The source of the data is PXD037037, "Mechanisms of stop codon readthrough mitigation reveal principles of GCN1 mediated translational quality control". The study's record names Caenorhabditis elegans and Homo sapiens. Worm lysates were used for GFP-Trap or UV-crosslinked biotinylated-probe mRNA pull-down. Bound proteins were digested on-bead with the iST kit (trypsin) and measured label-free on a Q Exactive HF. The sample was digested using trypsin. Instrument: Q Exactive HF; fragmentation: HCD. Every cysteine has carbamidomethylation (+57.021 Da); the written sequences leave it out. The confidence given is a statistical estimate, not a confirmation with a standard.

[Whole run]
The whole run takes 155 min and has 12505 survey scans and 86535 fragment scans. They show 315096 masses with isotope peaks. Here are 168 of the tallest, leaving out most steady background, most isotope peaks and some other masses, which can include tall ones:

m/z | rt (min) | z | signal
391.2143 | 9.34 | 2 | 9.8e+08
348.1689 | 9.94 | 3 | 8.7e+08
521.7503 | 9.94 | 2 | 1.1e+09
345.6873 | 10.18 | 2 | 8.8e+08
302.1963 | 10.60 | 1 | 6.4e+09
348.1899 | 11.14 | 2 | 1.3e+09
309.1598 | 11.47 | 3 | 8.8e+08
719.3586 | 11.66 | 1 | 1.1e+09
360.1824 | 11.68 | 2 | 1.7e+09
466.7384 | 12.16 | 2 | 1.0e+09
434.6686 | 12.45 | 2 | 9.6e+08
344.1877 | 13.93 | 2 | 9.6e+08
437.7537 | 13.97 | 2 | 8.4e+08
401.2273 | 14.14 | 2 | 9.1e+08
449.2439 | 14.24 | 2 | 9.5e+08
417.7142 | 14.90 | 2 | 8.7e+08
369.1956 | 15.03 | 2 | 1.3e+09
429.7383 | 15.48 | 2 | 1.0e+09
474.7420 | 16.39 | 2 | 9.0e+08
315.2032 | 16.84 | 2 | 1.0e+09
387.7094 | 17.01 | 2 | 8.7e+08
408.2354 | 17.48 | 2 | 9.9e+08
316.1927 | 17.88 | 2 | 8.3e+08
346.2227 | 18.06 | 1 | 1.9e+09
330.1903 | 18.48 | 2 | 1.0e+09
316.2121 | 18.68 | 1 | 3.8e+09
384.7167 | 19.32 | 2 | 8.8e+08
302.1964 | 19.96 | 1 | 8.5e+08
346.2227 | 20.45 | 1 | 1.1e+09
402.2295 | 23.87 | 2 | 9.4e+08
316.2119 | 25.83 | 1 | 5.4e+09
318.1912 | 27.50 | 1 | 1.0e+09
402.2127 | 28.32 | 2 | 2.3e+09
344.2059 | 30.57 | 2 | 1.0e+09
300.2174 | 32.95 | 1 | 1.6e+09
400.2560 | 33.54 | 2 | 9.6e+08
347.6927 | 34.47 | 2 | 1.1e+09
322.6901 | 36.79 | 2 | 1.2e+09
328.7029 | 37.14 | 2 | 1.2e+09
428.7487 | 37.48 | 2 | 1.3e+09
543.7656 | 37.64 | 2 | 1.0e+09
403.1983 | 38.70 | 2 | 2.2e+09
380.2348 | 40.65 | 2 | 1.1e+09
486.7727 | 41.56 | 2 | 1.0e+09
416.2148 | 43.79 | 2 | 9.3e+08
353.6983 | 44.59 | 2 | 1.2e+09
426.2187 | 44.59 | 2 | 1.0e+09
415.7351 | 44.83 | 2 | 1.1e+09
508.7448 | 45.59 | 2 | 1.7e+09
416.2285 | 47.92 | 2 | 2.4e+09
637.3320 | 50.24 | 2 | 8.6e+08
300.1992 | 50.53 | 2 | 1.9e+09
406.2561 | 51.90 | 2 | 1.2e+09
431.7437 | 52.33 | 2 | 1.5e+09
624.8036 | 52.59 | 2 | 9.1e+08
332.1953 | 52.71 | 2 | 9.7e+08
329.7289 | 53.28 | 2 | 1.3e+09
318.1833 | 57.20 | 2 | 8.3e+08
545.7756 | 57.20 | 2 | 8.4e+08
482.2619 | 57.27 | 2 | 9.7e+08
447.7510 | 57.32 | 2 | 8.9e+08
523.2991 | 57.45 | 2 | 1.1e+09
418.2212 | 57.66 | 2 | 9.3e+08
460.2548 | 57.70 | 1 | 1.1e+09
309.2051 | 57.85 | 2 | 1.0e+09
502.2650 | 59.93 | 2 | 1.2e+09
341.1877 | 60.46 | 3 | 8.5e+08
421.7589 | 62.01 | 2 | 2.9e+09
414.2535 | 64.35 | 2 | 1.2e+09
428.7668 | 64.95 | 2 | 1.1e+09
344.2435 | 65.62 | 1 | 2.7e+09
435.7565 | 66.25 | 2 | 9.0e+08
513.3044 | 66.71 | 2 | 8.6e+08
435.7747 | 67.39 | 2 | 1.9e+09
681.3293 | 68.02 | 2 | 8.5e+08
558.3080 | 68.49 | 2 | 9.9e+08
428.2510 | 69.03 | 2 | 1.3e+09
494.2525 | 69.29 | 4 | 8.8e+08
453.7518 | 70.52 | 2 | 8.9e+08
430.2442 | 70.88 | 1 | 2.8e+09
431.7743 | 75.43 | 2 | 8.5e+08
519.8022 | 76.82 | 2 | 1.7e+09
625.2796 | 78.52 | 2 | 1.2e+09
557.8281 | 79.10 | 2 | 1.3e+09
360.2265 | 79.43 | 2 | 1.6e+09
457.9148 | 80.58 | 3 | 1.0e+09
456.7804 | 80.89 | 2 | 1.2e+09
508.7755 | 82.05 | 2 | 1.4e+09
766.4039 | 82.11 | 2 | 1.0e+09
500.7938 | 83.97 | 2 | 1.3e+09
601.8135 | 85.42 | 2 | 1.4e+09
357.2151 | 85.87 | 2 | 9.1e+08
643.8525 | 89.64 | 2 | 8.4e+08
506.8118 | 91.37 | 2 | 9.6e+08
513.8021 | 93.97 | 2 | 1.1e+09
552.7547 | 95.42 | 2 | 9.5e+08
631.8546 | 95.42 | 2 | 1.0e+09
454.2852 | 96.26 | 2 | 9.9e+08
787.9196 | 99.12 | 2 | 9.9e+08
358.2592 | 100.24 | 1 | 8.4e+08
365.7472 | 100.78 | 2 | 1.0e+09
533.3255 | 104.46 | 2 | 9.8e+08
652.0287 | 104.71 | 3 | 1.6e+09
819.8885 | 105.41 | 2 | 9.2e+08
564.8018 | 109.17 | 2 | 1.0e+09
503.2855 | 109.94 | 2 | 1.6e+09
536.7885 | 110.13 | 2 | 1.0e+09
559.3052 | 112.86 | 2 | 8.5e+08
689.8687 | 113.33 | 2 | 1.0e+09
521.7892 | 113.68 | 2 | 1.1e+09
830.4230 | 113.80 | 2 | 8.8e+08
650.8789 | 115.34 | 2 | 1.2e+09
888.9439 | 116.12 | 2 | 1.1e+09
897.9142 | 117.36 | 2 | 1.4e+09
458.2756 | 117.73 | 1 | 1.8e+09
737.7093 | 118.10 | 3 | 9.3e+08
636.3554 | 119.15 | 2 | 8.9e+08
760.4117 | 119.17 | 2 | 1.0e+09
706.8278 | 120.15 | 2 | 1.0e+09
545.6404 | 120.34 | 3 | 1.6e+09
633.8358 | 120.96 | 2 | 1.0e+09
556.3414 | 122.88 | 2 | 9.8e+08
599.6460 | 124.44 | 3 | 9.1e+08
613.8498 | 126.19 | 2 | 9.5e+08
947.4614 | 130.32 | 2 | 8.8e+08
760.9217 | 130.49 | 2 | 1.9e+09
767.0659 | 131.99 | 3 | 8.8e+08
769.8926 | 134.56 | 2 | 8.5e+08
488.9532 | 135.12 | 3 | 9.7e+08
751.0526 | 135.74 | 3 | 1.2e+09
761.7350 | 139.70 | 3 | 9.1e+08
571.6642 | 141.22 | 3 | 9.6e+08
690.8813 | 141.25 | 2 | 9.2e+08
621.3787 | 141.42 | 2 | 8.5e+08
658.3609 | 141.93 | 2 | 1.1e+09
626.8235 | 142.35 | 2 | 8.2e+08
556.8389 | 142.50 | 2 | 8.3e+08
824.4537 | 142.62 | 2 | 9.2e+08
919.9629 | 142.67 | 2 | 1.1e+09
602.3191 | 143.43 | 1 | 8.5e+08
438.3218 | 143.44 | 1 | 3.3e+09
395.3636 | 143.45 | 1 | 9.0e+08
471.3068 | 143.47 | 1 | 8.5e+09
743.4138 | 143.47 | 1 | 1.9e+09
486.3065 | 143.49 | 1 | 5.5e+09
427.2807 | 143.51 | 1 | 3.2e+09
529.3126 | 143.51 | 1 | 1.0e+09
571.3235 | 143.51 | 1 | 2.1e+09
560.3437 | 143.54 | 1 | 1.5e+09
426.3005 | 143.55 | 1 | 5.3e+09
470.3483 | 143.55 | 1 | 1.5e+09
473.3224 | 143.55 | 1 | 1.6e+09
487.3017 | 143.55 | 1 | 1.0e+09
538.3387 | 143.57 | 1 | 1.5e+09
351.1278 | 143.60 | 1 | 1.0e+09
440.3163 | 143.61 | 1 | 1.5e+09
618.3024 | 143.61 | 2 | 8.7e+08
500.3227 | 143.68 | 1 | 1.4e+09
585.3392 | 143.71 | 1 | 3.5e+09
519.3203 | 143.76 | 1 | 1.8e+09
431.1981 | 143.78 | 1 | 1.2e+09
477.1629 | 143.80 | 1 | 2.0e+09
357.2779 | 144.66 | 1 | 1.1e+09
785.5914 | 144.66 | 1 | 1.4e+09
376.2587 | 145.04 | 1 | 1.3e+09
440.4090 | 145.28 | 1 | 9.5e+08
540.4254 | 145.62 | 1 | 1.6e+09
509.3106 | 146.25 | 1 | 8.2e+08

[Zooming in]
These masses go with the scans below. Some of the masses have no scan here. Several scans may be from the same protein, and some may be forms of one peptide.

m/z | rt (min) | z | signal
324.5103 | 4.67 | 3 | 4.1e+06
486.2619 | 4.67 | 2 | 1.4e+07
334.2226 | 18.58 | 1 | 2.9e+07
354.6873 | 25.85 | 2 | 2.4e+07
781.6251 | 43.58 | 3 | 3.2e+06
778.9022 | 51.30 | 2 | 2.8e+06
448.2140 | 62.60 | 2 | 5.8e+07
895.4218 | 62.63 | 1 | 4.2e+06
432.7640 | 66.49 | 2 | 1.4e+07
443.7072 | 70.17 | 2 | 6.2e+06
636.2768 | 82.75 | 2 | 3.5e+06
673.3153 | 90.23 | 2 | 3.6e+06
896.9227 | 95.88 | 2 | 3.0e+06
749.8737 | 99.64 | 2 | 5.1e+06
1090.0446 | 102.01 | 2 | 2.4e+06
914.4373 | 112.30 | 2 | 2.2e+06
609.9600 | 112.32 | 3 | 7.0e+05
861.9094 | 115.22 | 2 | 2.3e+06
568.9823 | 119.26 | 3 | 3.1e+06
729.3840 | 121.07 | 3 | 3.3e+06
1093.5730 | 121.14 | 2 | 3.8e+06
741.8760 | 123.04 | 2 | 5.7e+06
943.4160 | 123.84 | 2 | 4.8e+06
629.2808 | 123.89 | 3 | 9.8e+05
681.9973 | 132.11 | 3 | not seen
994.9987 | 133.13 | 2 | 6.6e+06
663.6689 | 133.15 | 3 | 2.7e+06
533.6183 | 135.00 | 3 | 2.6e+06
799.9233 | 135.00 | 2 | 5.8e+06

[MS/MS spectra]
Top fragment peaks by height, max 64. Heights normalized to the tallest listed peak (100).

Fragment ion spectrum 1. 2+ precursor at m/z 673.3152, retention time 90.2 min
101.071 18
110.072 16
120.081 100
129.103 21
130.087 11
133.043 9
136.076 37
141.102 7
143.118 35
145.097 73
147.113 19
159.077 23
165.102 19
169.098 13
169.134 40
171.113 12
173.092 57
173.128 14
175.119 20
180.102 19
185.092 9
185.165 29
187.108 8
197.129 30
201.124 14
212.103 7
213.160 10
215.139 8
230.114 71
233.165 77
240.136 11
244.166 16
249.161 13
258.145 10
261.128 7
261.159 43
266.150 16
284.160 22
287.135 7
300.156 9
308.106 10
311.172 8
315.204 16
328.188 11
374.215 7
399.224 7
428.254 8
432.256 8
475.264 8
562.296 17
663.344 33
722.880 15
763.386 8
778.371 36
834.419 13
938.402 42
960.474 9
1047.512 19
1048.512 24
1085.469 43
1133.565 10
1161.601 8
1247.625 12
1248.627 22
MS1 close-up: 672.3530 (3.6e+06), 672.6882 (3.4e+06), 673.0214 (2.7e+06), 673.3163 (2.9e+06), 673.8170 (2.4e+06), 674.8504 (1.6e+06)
Likeliest peptide: FLFCDTSTGAAR, 0.99
Fragment ions: 175.119 is y1 | 374.215 is y4 | 475.264 is y5 | 562.296 is y6 | 663.344 is y7 | 778.371 is y8 | 938.402 is y9 | 1085.469 is y10 | 261.159 is b2 | 233.165 is a2 | 212.103 is internal-TGA-H2O | 230.114 is internal-TGA | 120.081 is immonium F | 133.043 is immonium C(cam)

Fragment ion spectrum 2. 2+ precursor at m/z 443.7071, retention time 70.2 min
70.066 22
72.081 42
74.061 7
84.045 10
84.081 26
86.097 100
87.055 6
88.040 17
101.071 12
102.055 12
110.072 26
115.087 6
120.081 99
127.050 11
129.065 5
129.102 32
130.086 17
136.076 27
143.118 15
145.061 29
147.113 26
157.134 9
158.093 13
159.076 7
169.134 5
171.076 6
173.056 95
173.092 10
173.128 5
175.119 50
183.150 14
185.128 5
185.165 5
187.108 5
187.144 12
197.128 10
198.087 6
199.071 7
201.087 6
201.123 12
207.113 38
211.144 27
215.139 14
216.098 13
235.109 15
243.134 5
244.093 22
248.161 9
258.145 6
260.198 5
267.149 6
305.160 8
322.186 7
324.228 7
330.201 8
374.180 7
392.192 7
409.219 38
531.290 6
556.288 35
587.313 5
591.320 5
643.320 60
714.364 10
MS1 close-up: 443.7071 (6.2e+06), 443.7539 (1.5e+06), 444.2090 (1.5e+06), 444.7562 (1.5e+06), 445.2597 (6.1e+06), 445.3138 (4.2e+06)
Likeliest peptide: DGASFSFR, 0.99
Fragment ions: 175.119 is y1 | 322.186 is y2 | 409.219 is y3 | 556.288 is y4 | 643.320 is y5 | 714.364 is y6 | 173.056 is b2 | 244.093 is b3 | 158.093 is y1-NH3 | 305.160 is y2-NH3 | 392.192 is y3-NH3 | 88.040 is a1 | 145.061 is a2 | 216.098 is a3 | 101.071 is internal-GA-CO | 129.065 is internal-GA | 159.076 is internal-AS | 207.113 is internal-SF-CO | 235.109 is internal-SF | 120.081 is immonium F

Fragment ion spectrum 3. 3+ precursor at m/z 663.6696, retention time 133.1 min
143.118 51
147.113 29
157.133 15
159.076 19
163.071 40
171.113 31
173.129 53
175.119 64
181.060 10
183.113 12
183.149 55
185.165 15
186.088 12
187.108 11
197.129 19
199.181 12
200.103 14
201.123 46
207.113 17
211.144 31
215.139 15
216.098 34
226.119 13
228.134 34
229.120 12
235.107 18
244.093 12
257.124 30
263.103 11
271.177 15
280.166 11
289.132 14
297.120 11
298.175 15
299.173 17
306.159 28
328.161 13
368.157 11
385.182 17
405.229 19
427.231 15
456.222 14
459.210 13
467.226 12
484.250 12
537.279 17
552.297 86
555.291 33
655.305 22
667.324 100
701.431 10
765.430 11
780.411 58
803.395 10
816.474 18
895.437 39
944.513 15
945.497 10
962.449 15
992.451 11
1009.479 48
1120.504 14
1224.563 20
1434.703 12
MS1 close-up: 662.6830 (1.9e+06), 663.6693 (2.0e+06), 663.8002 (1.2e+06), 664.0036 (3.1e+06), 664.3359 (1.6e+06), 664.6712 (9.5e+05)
Likeliest peptide: AVGAQGAPLSQNDIDFVMR, 0.99
Fragment ions: 175.119 is y1 | 306.159 is y2 | 405.229 is y3 | 552.297 is y4 | 667.324 is y5 | 780.411 is y6 | 895.437 is y7 | 1009.479 is y8 | 1224.563 is y10 | 1434.703 is y12 | 171.113 is b2 | 228.134 is b3 | 299.173 is b4 | 427.231 is b5 | 484.250 is b6 | 555.291 is b7 | 765.430 is b9 | 289.132 is y2-NH3 | 992.451 is y8-NH3 | 1120.504 is y9-NH3 | 467.226 is b6-NH3 | 537.279 is b7-H2O | 143.118 is a2 | 271.177 is a4 | 173.129 is internal-LS-CO | 183.113 is internal-LS-H2O | 183.149 is internal-PL-CO | 186.088 is internal-QG | 200.103 is internal-AQ | 201.123 is internal-LS | 211.144 is internal-PL | 216.098 is internal-SQ | 226.119 is internal-GAP | 229.120 is internal-DI | 235.107 is internal-DF-CO | 257.124 is internal-GAQ | 263.103 is internal-DF | 280.166 is internal-PLS-H2O | 298.175 is internal-PLS | 328.161 is internal-AQGA | 655.305 is internal-PLSQND

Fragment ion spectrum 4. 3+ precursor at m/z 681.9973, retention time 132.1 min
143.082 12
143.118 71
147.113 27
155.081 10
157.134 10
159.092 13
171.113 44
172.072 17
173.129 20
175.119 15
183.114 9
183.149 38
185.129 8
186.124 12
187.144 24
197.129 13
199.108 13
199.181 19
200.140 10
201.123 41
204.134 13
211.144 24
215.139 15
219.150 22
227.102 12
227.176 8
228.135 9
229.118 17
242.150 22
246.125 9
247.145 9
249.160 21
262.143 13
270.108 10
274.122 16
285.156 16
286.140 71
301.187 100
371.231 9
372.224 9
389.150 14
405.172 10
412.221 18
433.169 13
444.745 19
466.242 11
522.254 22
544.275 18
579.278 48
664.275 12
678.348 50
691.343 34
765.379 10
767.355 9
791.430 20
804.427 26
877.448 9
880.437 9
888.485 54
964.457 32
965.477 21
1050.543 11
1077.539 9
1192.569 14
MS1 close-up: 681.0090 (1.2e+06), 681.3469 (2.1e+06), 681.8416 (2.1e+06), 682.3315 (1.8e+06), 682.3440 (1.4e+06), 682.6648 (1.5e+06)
Likeliest peptide: AAVFSM(ox)TPDGYPLVGPYDK, 0.99
Fragment ions: 147.113 is y1 | 262.143 is y2 | 522.254 is y4 | 579.278 is y5 | 678.348 is y6 | 791.430 is y7 | 888.485 is y8 | 444.745 is y8++ | 143.082 is b2 | 242.150 is b3 | 270.108 is internal-PDG | 433.169 is internal-PDGY

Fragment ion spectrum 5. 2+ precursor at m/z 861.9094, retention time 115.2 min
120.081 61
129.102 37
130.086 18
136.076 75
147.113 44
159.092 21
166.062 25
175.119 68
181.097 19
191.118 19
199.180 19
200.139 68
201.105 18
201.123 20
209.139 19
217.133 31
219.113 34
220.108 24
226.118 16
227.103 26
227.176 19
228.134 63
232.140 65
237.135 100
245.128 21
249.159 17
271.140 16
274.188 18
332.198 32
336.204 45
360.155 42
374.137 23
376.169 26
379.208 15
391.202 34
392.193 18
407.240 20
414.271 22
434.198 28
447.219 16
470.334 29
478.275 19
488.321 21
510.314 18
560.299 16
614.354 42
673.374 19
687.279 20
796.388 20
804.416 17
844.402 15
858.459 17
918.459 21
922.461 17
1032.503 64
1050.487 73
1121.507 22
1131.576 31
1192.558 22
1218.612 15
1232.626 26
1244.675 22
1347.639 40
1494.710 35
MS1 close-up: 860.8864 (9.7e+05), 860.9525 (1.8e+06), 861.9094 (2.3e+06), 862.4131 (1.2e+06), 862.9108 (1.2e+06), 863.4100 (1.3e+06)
Likeliest peptide: MPFDTVNNMYHVVR, 0.99
Fragment ions: 175.119 is y1 | 274.188 is y2 | 510.314 is y4 | 673.374 is y5 | 804.416 is y6 | 918.459 is y7 | 1032.503 is y8 | 1131.576 is y9 | 1232.626 is y10 | 1347.639 is y11 | 1494.710 is y12 | 796.388 is y13++ | 376.169 is b3 | 201.105 is a2 | 360.155 is internal-PFD | 120.081 is immonium F | 136.076 is immonium Y
Probably mixed in: VHVAAPMVVFQEPVAK, charge 2, m/z 861.47; its peaks: 147.113 is y1 | 237.135 is b2 | 336.204 is b3 | 407.240 is b4 | 414.271 is y4 | 478.275 is b5 | 1244.675 is y11

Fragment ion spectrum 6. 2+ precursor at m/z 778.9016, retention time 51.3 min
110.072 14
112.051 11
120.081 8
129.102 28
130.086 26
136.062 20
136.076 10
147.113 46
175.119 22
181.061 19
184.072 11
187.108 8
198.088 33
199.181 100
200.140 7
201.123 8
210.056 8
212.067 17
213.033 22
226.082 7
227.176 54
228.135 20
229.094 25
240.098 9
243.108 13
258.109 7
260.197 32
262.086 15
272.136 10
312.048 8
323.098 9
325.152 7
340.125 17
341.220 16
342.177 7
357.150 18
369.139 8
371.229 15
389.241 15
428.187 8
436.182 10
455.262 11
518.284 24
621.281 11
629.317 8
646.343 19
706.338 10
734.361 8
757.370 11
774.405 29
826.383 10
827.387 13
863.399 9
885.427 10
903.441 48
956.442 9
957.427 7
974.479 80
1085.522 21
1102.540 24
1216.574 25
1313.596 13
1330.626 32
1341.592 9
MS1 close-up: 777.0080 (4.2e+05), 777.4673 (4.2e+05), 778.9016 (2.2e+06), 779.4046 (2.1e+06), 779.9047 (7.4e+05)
Likeliest peptide: ILNNQAEQQEELK, 0.99
Fragment ions: 147.113 is y1 | 260.197 is y2 | 389.241 is y3 | 518.284 is y4 | 646.343 is y5 | 774.405 is y6 | 903.441 is y7 | 974.479 is y8 | 1102.540 is y9 | 1216.574 is y10 | 1330.626 is y11 | 227.176 is b2 | 341.220 is b3 | 455.262 is b4 | 129.102 is y1-H2O | 130.086 is y1-NH3 | 371.229 is y3-H2O | 629.317 is y5-NH3 | 757.370 is y6-NH3 | 885.427 is y7-H2O | 1085.522 is y9-NH3 | 1313.596 is y11-NH3 | 199.181 is a2 | 200.140 is internal-LN-CO | 228.135 is internal-LN | 229.094 is internal-NN | 240.098 is internal-EQ-H2O | 243.108 is internal-NQ | 258.109 is internal-EQ | 342.177 is internal-LNN | 357.150 is internal-NNQ | 428.187 is internal-NNQA

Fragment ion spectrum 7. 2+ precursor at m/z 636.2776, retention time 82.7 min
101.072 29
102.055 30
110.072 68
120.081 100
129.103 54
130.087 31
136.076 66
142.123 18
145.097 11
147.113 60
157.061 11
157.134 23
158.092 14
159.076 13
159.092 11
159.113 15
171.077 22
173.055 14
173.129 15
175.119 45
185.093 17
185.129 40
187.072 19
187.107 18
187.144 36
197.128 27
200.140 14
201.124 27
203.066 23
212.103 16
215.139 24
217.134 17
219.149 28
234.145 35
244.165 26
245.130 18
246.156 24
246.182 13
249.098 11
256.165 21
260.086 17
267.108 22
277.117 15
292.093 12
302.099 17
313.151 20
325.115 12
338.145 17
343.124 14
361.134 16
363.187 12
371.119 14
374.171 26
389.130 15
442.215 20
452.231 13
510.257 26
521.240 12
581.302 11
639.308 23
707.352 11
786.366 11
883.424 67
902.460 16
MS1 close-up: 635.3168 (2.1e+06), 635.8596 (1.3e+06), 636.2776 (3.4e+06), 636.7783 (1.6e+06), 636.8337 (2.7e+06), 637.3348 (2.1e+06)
Likeliest peptide: SN(deam)GEPFEFESK, 0.99
Fragment ions: 147.113 is y1 | 234.145 is y2 | 363.187 is y3 | 510.257 is y4 | 639.308 is y5 | 786.366 is y6 | 883.424 is y7 | 442.215 is y7++ | 203.066 is b2 | 260.086 is b3 | 389.130 is b4 | 129.103 is y1-H2O | 130.087 is y1-NH3 | 371.119 is b4-H2O | 361.134 is a4 | 302.099 is internal-N(deam)GE | 374.171 is internal-EPF | 521.240 is internal-PFEF | 102.055 is immonium E | 120.081 is immonium F

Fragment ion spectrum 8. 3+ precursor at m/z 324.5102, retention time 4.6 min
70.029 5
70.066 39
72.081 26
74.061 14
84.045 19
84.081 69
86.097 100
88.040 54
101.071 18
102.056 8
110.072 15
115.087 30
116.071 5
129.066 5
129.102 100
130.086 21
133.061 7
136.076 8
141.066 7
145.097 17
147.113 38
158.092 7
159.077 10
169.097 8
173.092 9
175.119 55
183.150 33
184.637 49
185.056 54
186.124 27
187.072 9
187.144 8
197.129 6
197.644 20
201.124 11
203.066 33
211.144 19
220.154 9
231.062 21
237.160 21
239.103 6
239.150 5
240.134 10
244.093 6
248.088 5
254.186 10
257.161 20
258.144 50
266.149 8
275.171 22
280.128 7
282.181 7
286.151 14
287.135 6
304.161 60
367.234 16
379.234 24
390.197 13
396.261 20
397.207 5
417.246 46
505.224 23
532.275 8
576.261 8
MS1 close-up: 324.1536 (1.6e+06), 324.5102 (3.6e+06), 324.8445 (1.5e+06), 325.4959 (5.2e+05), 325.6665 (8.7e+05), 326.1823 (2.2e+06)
Likeliest peptide: GKPLADDQK, 0.99
Fragment ions: 147.113 is y1 | 74.061 is y1++ | 275.171 is y2 | 390.197 is y3 | 505.224 is y4 | 576.261 is y5 | 186.124 is b2 | 396.261 is b4 | 129.102 is y1-H2O | 130.086 is y1-NH3 | 257.161 is y2-H2O | 258.144 is y2-NH3 | 169.097 is b2-NH3 | 266.149 is b3-NH3 | 379.234 is b4-NH3 | 282.181 is internal-PLA | 397.207 is internal-PLAD | 70.066 is immonium P | 84.045 is immonium Q-NH3 | 84.081 is immonium K-NH3 | 86.097 is immonium L/I | 88.040 is immonium D | 101.071 is immonium Q

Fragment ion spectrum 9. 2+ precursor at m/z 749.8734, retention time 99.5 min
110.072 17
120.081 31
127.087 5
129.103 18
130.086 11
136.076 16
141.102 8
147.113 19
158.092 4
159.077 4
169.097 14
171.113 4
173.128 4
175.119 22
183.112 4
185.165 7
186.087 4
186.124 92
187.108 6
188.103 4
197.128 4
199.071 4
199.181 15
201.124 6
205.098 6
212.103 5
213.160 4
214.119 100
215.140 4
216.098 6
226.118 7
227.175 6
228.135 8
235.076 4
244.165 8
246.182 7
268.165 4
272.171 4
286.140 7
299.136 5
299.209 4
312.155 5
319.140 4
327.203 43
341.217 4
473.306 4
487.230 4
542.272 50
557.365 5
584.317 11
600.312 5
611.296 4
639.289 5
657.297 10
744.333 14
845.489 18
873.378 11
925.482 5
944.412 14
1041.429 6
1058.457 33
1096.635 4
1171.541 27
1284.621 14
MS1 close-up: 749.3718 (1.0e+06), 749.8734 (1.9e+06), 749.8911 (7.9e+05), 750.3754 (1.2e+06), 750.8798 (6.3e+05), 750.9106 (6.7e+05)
Likeliest peptide: FGNSTM(ox)PQFNLVK, 0.90
Fragment ions: 147.113 is y1 | 246.182 is y2 | 473.306 is y4 | 845.489 is y7 | 205.098 is b2 | 319.140 is b3 | 129.103 is y1-H2O | 130.086 is y1-NH3 | 120.081 is immonium F

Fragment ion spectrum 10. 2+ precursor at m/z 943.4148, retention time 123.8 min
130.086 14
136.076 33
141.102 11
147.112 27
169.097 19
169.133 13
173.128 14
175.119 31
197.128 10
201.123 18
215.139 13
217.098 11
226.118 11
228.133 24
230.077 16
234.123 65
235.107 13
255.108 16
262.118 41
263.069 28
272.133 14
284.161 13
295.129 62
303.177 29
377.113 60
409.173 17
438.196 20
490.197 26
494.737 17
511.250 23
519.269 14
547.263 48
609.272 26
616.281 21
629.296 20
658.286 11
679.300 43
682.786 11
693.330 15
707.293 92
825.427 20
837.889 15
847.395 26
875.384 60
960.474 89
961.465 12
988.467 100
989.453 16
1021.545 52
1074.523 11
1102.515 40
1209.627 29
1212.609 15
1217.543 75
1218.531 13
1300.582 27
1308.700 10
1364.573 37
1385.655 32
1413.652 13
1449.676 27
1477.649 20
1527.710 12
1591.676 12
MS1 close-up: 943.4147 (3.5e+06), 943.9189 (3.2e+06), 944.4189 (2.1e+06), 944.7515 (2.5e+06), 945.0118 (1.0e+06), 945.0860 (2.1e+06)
Likeliest peptide: DRFQCPAINDM(ox)INFE, 0.99
Fragment ions: 295.129 is y2 | 409.173 is y3 | 272.133 is b2 | 547.263 is b4 | 707.293 is b5 | 875.384 is b7 | 438.196 is b7++ | 988.467 is b8 | 494.737 is b8++ | 1102.515 is b9 | 1217.543 is b10 | 609.272 is b10++ | 1364.573 is b11 | 682.786 is b11++ | 1477.649 is b12 | 255.108 is b2-NH3 | 1300.582 is b11-CH4SO | 1413.652 is b12-CH4SO | 1527.710 is b13-CH4SO | 519.269 is a4 | 679.300 is a5 | 960.474 is a8 | 377.113 is internal-NDM(ox) | 490.197 is internal-INDM(ox) | 511.250 is internal-PAIND | 658.286 is internal-PAINDM(ox)

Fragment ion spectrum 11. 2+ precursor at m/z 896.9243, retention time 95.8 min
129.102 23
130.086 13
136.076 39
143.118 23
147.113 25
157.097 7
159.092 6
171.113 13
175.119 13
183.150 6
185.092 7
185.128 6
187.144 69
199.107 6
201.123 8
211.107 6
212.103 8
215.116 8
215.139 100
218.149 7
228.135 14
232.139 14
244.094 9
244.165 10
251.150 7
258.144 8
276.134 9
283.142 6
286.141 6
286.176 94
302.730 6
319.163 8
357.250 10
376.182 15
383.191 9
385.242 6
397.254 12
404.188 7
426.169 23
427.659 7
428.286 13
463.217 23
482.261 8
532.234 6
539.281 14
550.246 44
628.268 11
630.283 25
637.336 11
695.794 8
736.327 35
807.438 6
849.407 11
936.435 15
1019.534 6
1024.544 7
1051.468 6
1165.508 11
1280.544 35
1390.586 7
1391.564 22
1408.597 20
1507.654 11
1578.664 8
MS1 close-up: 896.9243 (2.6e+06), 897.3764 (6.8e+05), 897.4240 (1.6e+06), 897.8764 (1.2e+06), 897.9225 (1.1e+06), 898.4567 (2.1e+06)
Likeliest peptide: TLAVQDNDSLWSSGGDK, 0.99
Fragment ions: 147.113 is y1 | 319.163 is y3 | 376.182 is y4 | 463.217 is y5 | 550.246 is y6 | 736.327 is y7 | 849.407 is y8 | 936.435 is y9 | 1051.468 is y10 | 1165.508 is y11 | 1280.544 is y12 | 1408.597 is y13 | 1507.654 is y14 | 215.139 is b2 | 286.176 is b3 | 385.242 is b4 | 129.102 is y1-H2O | 130.086 is y1-NH3 | 532.234 is y6-H2O | 1390.586 is y13-H2O | 1391.564 is y13-NH3 | 695.794 is y13-H2O++ | 187.144 is a2 | 357.250 is a4 | 143.118 is internal-AV-CO | 171.113 is internal-AV | 185.128 is internal-LA | 201.123 is internal-SL | 228.135 is internal-VQ | 244.094 is internal-QD | 159.092 is immonium W

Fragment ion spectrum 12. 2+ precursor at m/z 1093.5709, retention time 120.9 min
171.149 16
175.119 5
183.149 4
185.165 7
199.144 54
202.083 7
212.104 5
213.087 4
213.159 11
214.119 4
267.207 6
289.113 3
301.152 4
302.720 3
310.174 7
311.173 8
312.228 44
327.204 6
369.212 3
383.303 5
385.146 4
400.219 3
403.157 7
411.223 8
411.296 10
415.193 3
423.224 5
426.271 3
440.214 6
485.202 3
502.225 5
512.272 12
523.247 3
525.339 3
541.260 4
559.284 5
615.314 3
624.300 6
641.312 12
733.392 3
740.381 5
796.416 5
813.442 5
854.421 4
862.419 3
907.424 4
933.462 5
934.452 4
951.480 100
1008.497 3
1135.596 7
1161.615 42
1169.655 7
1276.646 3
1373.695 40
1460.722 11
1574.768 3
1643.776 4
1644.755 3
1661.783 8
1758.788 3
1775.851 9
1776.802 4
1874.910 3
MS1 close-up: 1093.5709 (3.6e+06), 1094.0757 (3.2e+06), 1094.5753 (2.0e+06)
Likeliest peptide: VVIVNSNSPDPIPNVETTYK, 0.99
Fragment ions: 310.174 is y2 | 411.223 is y3 | 512.272 is y4 | 641.312 is y5 | 740.381 is y6 | 854.421 is y7 | 951.480 is y8 | 1161.615 is y10 | 1276.646 is y11 | 1373.695 is y12 | 1460.722 is y13 | 1574.768 is y14 | 1775.851 is y16 | 1874.910 is y17 | 199.144 is b2 | 312.228 is b3 | 411.296 is b4 | 525.339 is b5 | 813.442 is b8 | 933.462 is y8-H2O | 934.452 is y8-NH3 | 1643.776 is y15-H2O | 796.416 is b8-NH3 | 1008.497 is b10-NH3 | 171.149 is a2 | 383.303 is a4 | 185.165 is internal-VI-CO | 202.083 is internal-NS | 212.104 is internal-PN | 213.087 is internal-PD | 213.159 is internal-VI | 214.119 is internal-VN | 289.113 is internal-SNS | 301.152 is internal-VNS | 311.173 is internal-PNV | 327.204 is internal-IVN | 403.157 is internal-NSNS | 415.193 is internal-VNSN | 423.224 is internal-PDPI | 426.271 is internal-VIVN | 440.214 is internal-PNVE | 541.260 is internal-PNVET

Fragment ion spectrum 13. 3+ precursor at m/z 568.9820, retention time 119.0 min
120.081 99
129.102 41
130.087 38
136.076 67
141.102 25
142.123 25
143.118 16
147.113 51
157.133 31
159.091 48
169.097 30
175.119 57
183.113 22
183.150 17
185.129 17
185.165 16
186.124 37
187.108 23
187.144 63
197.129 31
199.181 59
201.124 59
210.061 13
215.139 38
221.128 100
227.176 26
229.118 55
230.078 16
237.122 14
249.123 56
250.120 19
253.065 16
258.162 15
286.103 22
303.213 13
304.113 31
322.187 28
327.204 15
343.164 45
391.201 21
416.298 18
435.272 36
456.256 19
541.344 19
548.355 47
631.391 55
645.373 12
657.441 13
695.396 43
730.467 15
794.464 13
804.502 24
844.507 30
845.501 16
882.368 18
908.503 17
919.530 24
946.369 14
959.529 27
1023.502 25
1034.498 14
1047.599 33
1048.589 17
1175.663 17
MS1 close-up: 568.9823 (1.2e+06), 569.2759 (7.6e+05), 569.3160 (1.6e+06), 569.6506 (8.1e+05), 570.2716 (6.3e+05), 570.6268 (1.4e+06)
Likeliest peptide: ITSDLQQDFQLLRK, 0.99
Fragment ions: 147.113 is y1 | 303.213 is y2 | 416.298 is y3 | 657.441 is y5 | 804.502 is y6 | 919.530 is y7 | 1047.599 is y8 | 1175.663 is y9 | 215.139 is b2 | 129.102 is y1-H2O | 130.087 is y1-NH3 | 197.129 is b2-H2O | 187.144 is a2 | 286.103 is internal-TSD-H2O | 304.113 is internal-TSD | 120.081 is immonium F

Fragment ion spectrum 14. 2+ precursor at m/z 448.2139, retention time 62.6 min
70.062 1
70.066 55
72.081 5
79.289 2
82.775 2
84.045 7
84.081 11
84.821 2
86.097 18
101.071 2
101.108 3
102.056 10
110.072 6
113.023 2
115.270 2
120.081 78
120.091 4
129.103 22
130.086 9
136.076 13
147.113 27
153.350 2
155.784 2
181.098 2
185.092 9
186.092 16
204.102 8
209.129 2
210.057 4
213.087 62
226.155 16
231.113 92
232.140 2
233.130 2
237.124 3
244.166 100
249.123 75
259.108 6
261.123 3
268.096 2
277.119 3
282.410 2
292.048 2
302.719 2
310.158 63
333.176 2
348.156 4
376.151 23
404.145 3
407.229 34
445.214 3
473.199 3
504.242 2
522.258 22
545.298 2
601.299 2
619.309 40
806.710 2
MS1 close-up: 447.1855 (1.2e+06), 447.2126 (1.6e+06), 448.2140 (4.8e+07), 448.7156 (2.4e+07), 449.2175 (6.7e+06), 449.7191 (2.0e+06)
Likeliest peptide: EFPDYPK, 0.98
Fragment ions: 147.113 is y1 | 244.166 is y2 | 407.229 is y3 | 522.258 is y4 | 619.309 is y5 | 310.158 is y5++ | 277.119 is b2 | 129.103 is y1-H2O | 130.086 is y1-NH3 | 226.155 is y2-H2O | 504.242 is y4-H2O | 601.299 is y5-H2O | 259.108 is b2-H2O | 102.056 is a1 | 249.123 is a2 | 185.092 is internal-PD-CO | 213.087 is internal-PD | 233.130 is internal-YP-CO | 261.123 is internal-YP | 376.151 is internal-PDY | 70.066 is immonium P | 84.045 is immonium E-H2O | 84.081 is immonium K-NH3 | 101.108 is immonium K | 120.081 is immonium F | 136.076 is immonium Y

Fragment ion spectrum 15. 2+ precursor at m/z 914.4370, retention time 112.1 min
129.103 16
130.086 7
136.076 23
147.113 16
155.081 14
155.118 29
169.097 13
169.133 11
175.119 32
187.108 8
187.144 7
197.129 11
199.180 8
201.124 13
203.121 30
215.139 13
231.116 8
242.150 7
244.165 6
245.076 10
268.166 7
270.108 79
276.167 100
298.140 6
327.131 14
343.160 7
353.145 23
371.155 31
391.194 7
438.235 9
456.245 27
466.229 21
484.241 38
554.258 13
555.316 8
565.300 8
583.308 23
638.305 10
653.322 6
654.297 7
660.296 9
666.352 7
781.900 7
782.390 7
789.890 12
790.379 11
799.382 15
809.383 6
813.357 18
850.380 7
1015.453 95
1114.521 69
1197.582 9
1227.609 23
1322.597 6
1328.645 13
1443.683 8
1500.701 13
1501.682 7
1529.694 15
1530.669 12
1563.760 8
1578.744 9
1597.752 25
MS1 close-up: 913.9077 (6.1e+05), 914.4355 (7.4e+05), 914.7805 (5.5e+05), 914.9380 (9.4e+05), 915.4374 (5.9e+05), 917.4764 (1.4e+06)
Likeliest peptide: VMPGDTLVTTCVYDTR, 0.99
Fragment ions: 175.119 is y1 | 276.167 is y2 | 391.194 is y3 | 554.258 is y4 | 653.322 is y5 | 813.357 is y6 | 1015.453 is y8 | 1114.521 is y9 | 1227.609 is y10 | 1328.645 is y11 | 1443.683 is y12 | 1500.701 is y13 | 1597.752 is y14 | 799.382 is y14++ | 231.116 is b2 | 790.379 is y14-H2O++ | 203.121 is a2 | 155.081 is internal-PG | 187.144 is internal-TL-CO | 197.129 is internal-TL-H2O | 201.124 is internal-VT | 215.139 is internal-TL | 270.108 is internal-PGD | 371.155 is internal-PGDT | 484.241 is internal-PGDTL | 583.308 is internal-PGDTLV | 136.076 is immonium Y

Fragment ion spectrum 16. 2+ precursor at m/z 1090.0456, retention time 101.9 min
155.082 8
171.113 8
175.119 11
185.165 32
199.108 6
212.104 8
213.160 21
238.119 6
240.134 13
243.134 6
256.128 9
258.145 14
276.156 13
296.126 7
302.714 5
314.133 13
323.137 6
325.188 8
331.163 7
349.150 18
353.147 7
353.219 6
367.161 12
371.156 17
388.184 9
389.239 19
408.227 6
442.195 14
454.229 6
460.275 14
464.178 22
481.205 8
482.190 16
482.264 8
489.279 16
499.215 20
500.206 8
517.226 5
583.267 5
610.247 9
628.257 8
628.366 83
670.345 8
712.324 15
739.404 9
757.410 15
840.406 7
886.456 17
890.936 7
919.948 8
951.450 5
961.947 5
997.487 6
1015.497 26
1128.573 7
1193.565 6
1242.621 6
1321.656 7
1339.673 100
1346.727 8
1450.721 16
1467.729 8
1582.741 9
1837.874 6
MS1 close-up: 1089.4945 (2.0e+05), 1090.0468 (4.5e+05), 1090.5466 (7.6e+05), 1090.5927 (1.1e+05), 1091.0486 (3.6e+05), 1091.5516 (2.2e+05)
Likeliest peptide: VIEGPTDQPNIEEEPAALEK, 0.99
Fragment ions: 276.156 is y2 | 389.239 is y3 | 460.275 is y4 | 628.366 is y6 | 757.410 is y7 | 886.456 is y8 | 1015.497 is y9 | 1128.573 is y10 | 1242.621 is y11 | 1339.673 is y12 | 670.345 is y12++ | 1467.729 is y13 | 1582.741 is y14 | 890.936 is y16++ | 1837.874 is y17 | 213.160 is b2 | 840.406 is b8 | 258.145 is y2-H2O | 739.404 is y7-H2O | 997.487 is y9-H2O | 1321.656 is y12-H2O | 1450.721 is y13-NH3 | 185.165 is a2 | 155.082 is internal-GP | 171.113 is internal-PT-CO | 199.108 is internal-PT | 212.104 is internal-PN | 238.119 is internal-GPT-H2O | 240.134 is internal-PAA | 243.134 is internal-IE | 256.128 is internal-GPT | 296.126 is internal-PTD-H2O | 314.133 is internal-PTD | 325.188 is internal-PNI | 353.219 is internal-PAAL | 371.156 is internal-GPTD | 442.195 is internal-PTDQ | 454.229 is internal-PNIE | 482.264 is internal-PAALE | 583.267 is internal-PNIEE

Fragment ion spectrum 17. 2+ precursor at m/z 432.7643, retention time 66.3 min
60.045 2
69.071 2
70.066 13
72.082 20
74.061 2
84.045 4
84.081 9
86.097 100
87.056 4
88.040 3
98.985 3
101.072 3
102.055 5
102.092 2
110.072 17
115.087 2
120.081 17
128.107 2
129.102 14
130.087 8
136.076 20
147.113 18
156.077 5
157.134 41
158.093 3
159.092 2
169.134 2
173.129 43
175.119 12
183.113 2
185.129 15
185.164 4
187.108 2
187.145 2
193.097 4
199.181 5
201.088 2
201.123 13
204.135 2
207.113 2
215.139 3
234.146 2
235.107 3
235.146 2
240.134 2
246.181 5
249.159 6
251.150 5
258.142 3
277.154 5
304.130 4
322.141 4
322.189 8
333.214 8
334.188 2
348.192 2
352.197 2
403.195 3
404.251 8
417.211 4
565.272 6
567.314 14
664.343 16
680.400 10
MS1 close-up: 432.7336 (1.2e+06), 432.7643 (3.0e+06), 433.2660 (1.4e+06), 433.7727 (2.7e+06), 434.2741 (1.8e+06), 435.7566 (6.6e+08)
Likeliest peptide: ALIYASVK, 0.95
Fragment ions: 147.113 is y1 | 246.181 is y2 | 333.214 is y3 | 404.251 is y4 | 567.314 is y5 | 680.400 is y6 | 185.129 is b2 | 129.102 is y1-H2O | 130.087 is y1-NH3 | 157.134 is a2 | 187.108 is internal-SV | 207.113 is internal-YA-CO | 235.107 is internal-YA | 249.159 is internal-IY-CO | 277.154 is internal-IY | 304.130 is internal-YAS-H2O | 322.141 is internal-YAS | 348.192 is internal-IYA | 60.045 is immonium S | 72.082 is immonium V | 84.081 is immonium K-NH3 | 86.097 is immonium L/I | 136.076 is immonium Y

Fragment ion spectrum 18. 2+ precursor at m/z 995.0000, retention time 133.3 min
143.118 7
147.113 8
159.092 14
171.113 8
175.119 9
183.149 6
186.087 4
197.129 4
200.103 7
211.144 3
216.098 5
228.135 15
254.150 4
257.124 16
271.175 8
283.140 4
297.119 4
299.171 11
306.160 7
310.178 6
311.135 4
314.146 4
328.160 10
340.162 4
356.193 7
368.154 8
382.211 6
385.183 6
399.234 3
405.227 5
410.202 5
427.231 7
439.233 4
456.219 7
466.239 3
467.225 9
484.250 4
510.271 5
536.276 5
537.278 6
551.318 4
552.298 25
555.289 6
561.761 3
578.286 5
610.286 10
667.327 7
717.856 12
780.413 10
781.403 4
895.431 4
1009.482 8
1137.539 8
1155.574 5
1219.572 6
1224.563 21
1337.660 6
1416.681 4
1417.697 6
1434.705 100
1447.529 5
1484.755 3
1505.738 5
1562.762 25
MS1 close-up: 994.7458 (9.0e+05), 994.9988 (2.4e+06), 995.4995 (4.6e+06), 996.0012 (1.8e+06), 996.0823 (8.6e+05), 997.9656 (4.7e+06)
Same neutral mass as scan 3, at another charge and at about the same time. Recurring here: scan 3's y3, y4, y5, y6, y7, y8, y10 and y12.
Likeliest peptide: AVGAQGAPLSQNDIDFVMR, 0.99
Fragment ions: 175.119 is y1 | 306.160 is y2 | 405.227 is y3 | 552.298 is y4 | 667.327 is y5 | 780.413 is y6 | 895.431 is y7 | 1009.482 is y8 | 1137.539 is y9 | 1224.563 is y10 | 1337.660 is y11 | 1434.705 is y12 | 717.856 is y12++ | 1505.738 is y13 | 1562.762 is y14 | 171.113 is b2 | 228.135 is b3 | 299.171 is b4 | 427.231 is b5 | 484.250 is b6 | 555.289 is b7 | 1416.681 is y12-H2O | 1417.697 is y12-NH3 | 410.202 is b5-NH3 | 466.239 is b6-H2O | 467.225 is b6-NH3 | 537.278 is b7-H2O | 143.118 is a2 | 271.175 is a4 | 399.234 is a5 | 183.149 is internal-PL-CO | 186.087 is internal-QG | 200.103 is internal-AQ | 211.144 is internal-PL | 216.098 is internal-SQ | 257.124 is internal-GAQ | 314.146 is internal-GAQG | 328.160 is internal-AQGA | 356.193 is internal-VGAQ

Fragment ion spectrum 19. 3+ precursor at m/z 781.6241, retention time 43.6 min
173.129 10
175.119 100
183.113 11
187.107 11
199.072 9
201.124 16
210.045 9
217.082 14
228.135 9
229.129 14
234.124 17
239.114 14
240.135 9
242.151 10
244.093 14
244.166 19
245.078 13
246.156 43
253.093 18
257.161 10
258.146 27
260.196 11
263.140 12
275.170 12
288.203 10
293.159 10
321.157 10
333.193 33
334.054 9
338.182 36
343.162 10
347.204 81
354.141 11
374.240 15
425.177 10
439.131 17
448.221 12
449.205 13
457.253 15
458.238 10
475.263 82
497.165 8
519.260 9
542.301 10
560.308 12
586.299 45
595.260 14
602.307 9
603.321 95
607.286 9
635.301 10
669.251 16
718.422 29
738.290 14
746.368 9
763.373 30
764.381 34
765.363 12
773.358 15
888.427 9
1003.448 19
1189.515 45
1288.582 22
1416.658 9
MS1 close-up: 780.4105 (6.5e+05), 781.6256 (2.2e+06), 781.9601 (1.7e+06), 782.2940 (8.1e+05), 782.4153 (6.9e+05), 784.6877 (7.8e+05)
Likeliest peptide: no confident match

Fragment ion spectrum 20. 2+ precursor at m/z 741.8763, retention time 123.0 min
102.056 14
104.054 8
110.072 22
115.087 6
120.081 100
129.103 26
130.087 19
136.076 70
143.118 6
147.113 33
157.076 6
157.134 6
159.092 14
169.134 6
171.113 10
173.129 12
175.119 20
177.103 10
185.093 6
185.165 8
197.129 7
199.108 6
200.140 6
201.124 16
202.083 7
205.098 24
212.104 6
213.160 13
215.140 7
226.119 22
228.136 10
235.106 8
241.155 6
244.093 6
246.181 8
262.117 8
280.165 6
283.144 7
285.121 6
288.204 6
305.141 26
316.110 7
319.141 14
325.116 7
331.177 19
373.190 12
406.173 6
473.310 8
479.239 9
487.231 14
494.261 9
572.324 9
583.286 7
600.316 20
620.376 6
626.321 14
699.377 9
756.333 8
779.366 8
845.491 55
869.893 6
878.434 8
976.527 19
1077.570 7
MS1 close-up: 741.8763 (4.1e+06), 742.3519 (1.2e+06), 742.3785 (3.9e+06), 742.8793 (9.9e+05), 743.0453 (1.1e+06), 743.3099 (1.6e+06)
Relative to scan 9, the neutral mass is about 15.99 Da lighter. The peaks in common include scan 9's b2, b3, y1, y2, y4 and y7.
Likeliest peptide: FGNSTMPQFNLVK, 0.99
Fragment ions: 147.113 is y1 | 246.181 is y2 | 473.310 is y4 | 620.376 is y5 | 845.491 is y7 | 976.527 is y8 | 1077.570 is y9 | 205.098 is b2 | 319.141 is b3 | 406.173 is b4 | 129.103 is y1-H2O | 130.087 is y1-NH3 | 177.103 is a2 | 373.190 is internal-PQF | 487.231 is internal-PQFN | 600.316 is internal-PQFNL | 104.054 is immonium M | 120.081 is immonium F

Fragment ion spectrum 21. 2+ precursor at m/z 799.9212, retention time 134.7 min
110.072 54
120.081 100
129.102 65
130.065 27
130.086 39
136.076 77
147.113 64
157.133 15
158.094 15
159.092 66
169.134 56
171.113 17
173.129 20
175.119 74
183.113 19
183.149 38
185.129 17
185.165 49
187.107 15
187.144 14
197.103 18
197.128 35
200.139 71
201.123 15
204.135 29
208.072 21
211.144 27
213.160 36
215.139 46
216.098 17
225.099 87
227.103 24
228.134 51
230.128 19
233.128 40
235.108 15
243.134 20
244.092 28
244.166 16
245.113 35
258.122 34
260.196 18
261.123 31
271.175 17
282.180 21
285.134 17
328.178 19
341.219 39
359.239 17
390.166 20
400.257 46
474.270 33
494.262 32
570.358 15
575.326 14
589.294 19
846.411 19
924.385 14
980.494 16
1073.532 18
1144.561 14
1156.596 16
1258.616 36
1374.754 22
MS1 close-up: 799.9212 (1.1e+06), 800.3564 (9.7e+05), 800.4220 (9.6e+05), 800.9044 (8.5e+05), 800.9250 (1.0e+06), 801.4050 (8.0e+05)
Likeliest peptide: NLINAGGIWAN(deam)DIAR, 0.99
Fragment ions: 175.119 is y1 | 359.239 is y3 | 474.270 is y4 | 589.294 is y5 | 846.411 is y7 | 1073.532 is y10 | 1258.616 is y12 | 228.134 is b2 | 341.219 is b3 | 158.094 is y1-NH3 | 200.139 is a2 | 159.092 is immonium W

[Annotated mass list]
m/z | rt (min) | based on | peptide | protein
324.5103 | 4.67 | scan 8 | GKPLADDQK | art-1
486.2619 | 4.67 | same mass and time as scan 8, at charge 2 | GKPLADDQK | art-1
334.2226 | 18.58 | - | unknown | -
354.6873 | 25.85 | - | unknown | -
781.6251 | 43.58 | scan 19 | unknown | -
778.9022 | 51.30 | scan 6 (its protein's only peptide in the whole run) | ILNNQAEQQEELK | C44H9.5 (rests on one peptide)
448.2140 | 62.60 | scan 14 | EFPDYPK | art-1
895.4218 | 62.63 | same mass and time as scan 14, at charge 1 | EFPDYPK | art-1
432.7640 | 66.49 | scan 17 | ALIYASVK | C02D5.4
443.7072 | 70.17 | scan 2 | DGASFSFR | Dimethylglycine dehydrogenase, mitochondrial (A0A486WWC6)
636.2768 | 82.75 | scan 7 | SN(deam)GEPFEFESK | tbh-1
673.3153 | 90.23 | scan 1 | FLFCDTSTGAAR | tyr-4
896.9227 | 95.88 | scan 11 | TLAVQDNDSLWSSGGDK | wdr-4
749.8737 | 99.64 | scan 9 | FGNSTM(ox)PQFNLVK | art-1
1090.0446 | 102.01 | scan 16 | VIEGPTDQPNIEEEPAALEK | tbh-1
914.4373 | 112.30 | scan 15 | VMPGDTLVTTCVYDTR | tbh-1
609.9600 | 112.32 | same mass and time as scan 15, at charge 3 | VMPGDTLVTTCVYDTR | tbh-1
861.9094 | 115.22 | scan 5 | MPFDTVNNMYHVVR | tbh-1
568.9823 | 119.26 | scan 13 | ITSDLQQDFQLLRK | tbh-1
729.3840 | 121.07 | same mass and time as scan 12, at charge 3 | VVIVNSNSPDPIPNVETTYK | tbh-1
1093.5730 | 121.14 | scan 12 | VVIVNSNSPDPIPNVETTYK | tbh-1
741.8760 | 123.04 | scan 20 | FGNSTMPQFNLVK | art-1
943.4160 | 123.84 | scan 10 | DRFQCPAINDM(ox)INFE | tbh-1
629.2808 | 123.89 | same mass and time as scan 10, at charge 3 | DRFQCPAINDM(ox)INFE | tbh-1
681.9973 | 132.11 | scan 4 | AAVFSM(ox)TPDGYPLVGPYDK | Dimethylglycine dehydrogenase, mitochondrial (A0A486WWC6)
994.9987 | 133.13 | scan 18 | AVGAQGAPLSQNDIDFVMR | tyr-4
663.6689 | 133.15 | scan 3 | AVGAQGAPLSQNDIDFVMR | tyr-4
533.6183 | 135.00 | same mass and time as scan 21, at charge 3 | NLINAGGIWAN(deam)DIAR | Dimethylglycine dehydrogenase, mitochondrial (A0A486WWC6)
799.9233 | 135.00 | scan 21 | NLINAGGIWAN(deam)DIAR | Dimethylglycine dehydrogenase, mitochondrial (A0A486WWC6)

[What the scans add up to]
- Scans 1, 3 and 18: 2 peptides of ShKT domain-containing protein (tyr-4, O01497). These scans cover residues 234-252 and 390-401 of its 751 residues.
- Scans 2, 4 and 21: 3 peptides of Dimethylglycine dehydrogenase, mitochondrial (CELE_Y37E3.17, A0A486WWC6). These scans cover residues 236-250, 356-374 and 464-471 of its 840 residues.
- Scans 5, 7, 10, 12, 13, 15 and 16: 7 peptides of Tyramine beta-hydroxylase (tbh-1, Q9XTQ6). These scans cover residues 168-181, 237-256, 260-279, 285-298, 502-517, 609-619 and 643-657 of its 657 residues.
- Scans 8, 9, 14 and 20: 3 peptides of Probable very-long-chain enoyl-CoA reductase art-1 (art-1, Q9N5Y2). These scans cover residues 56-64, 151-163 and 292-298 of its 308 residues.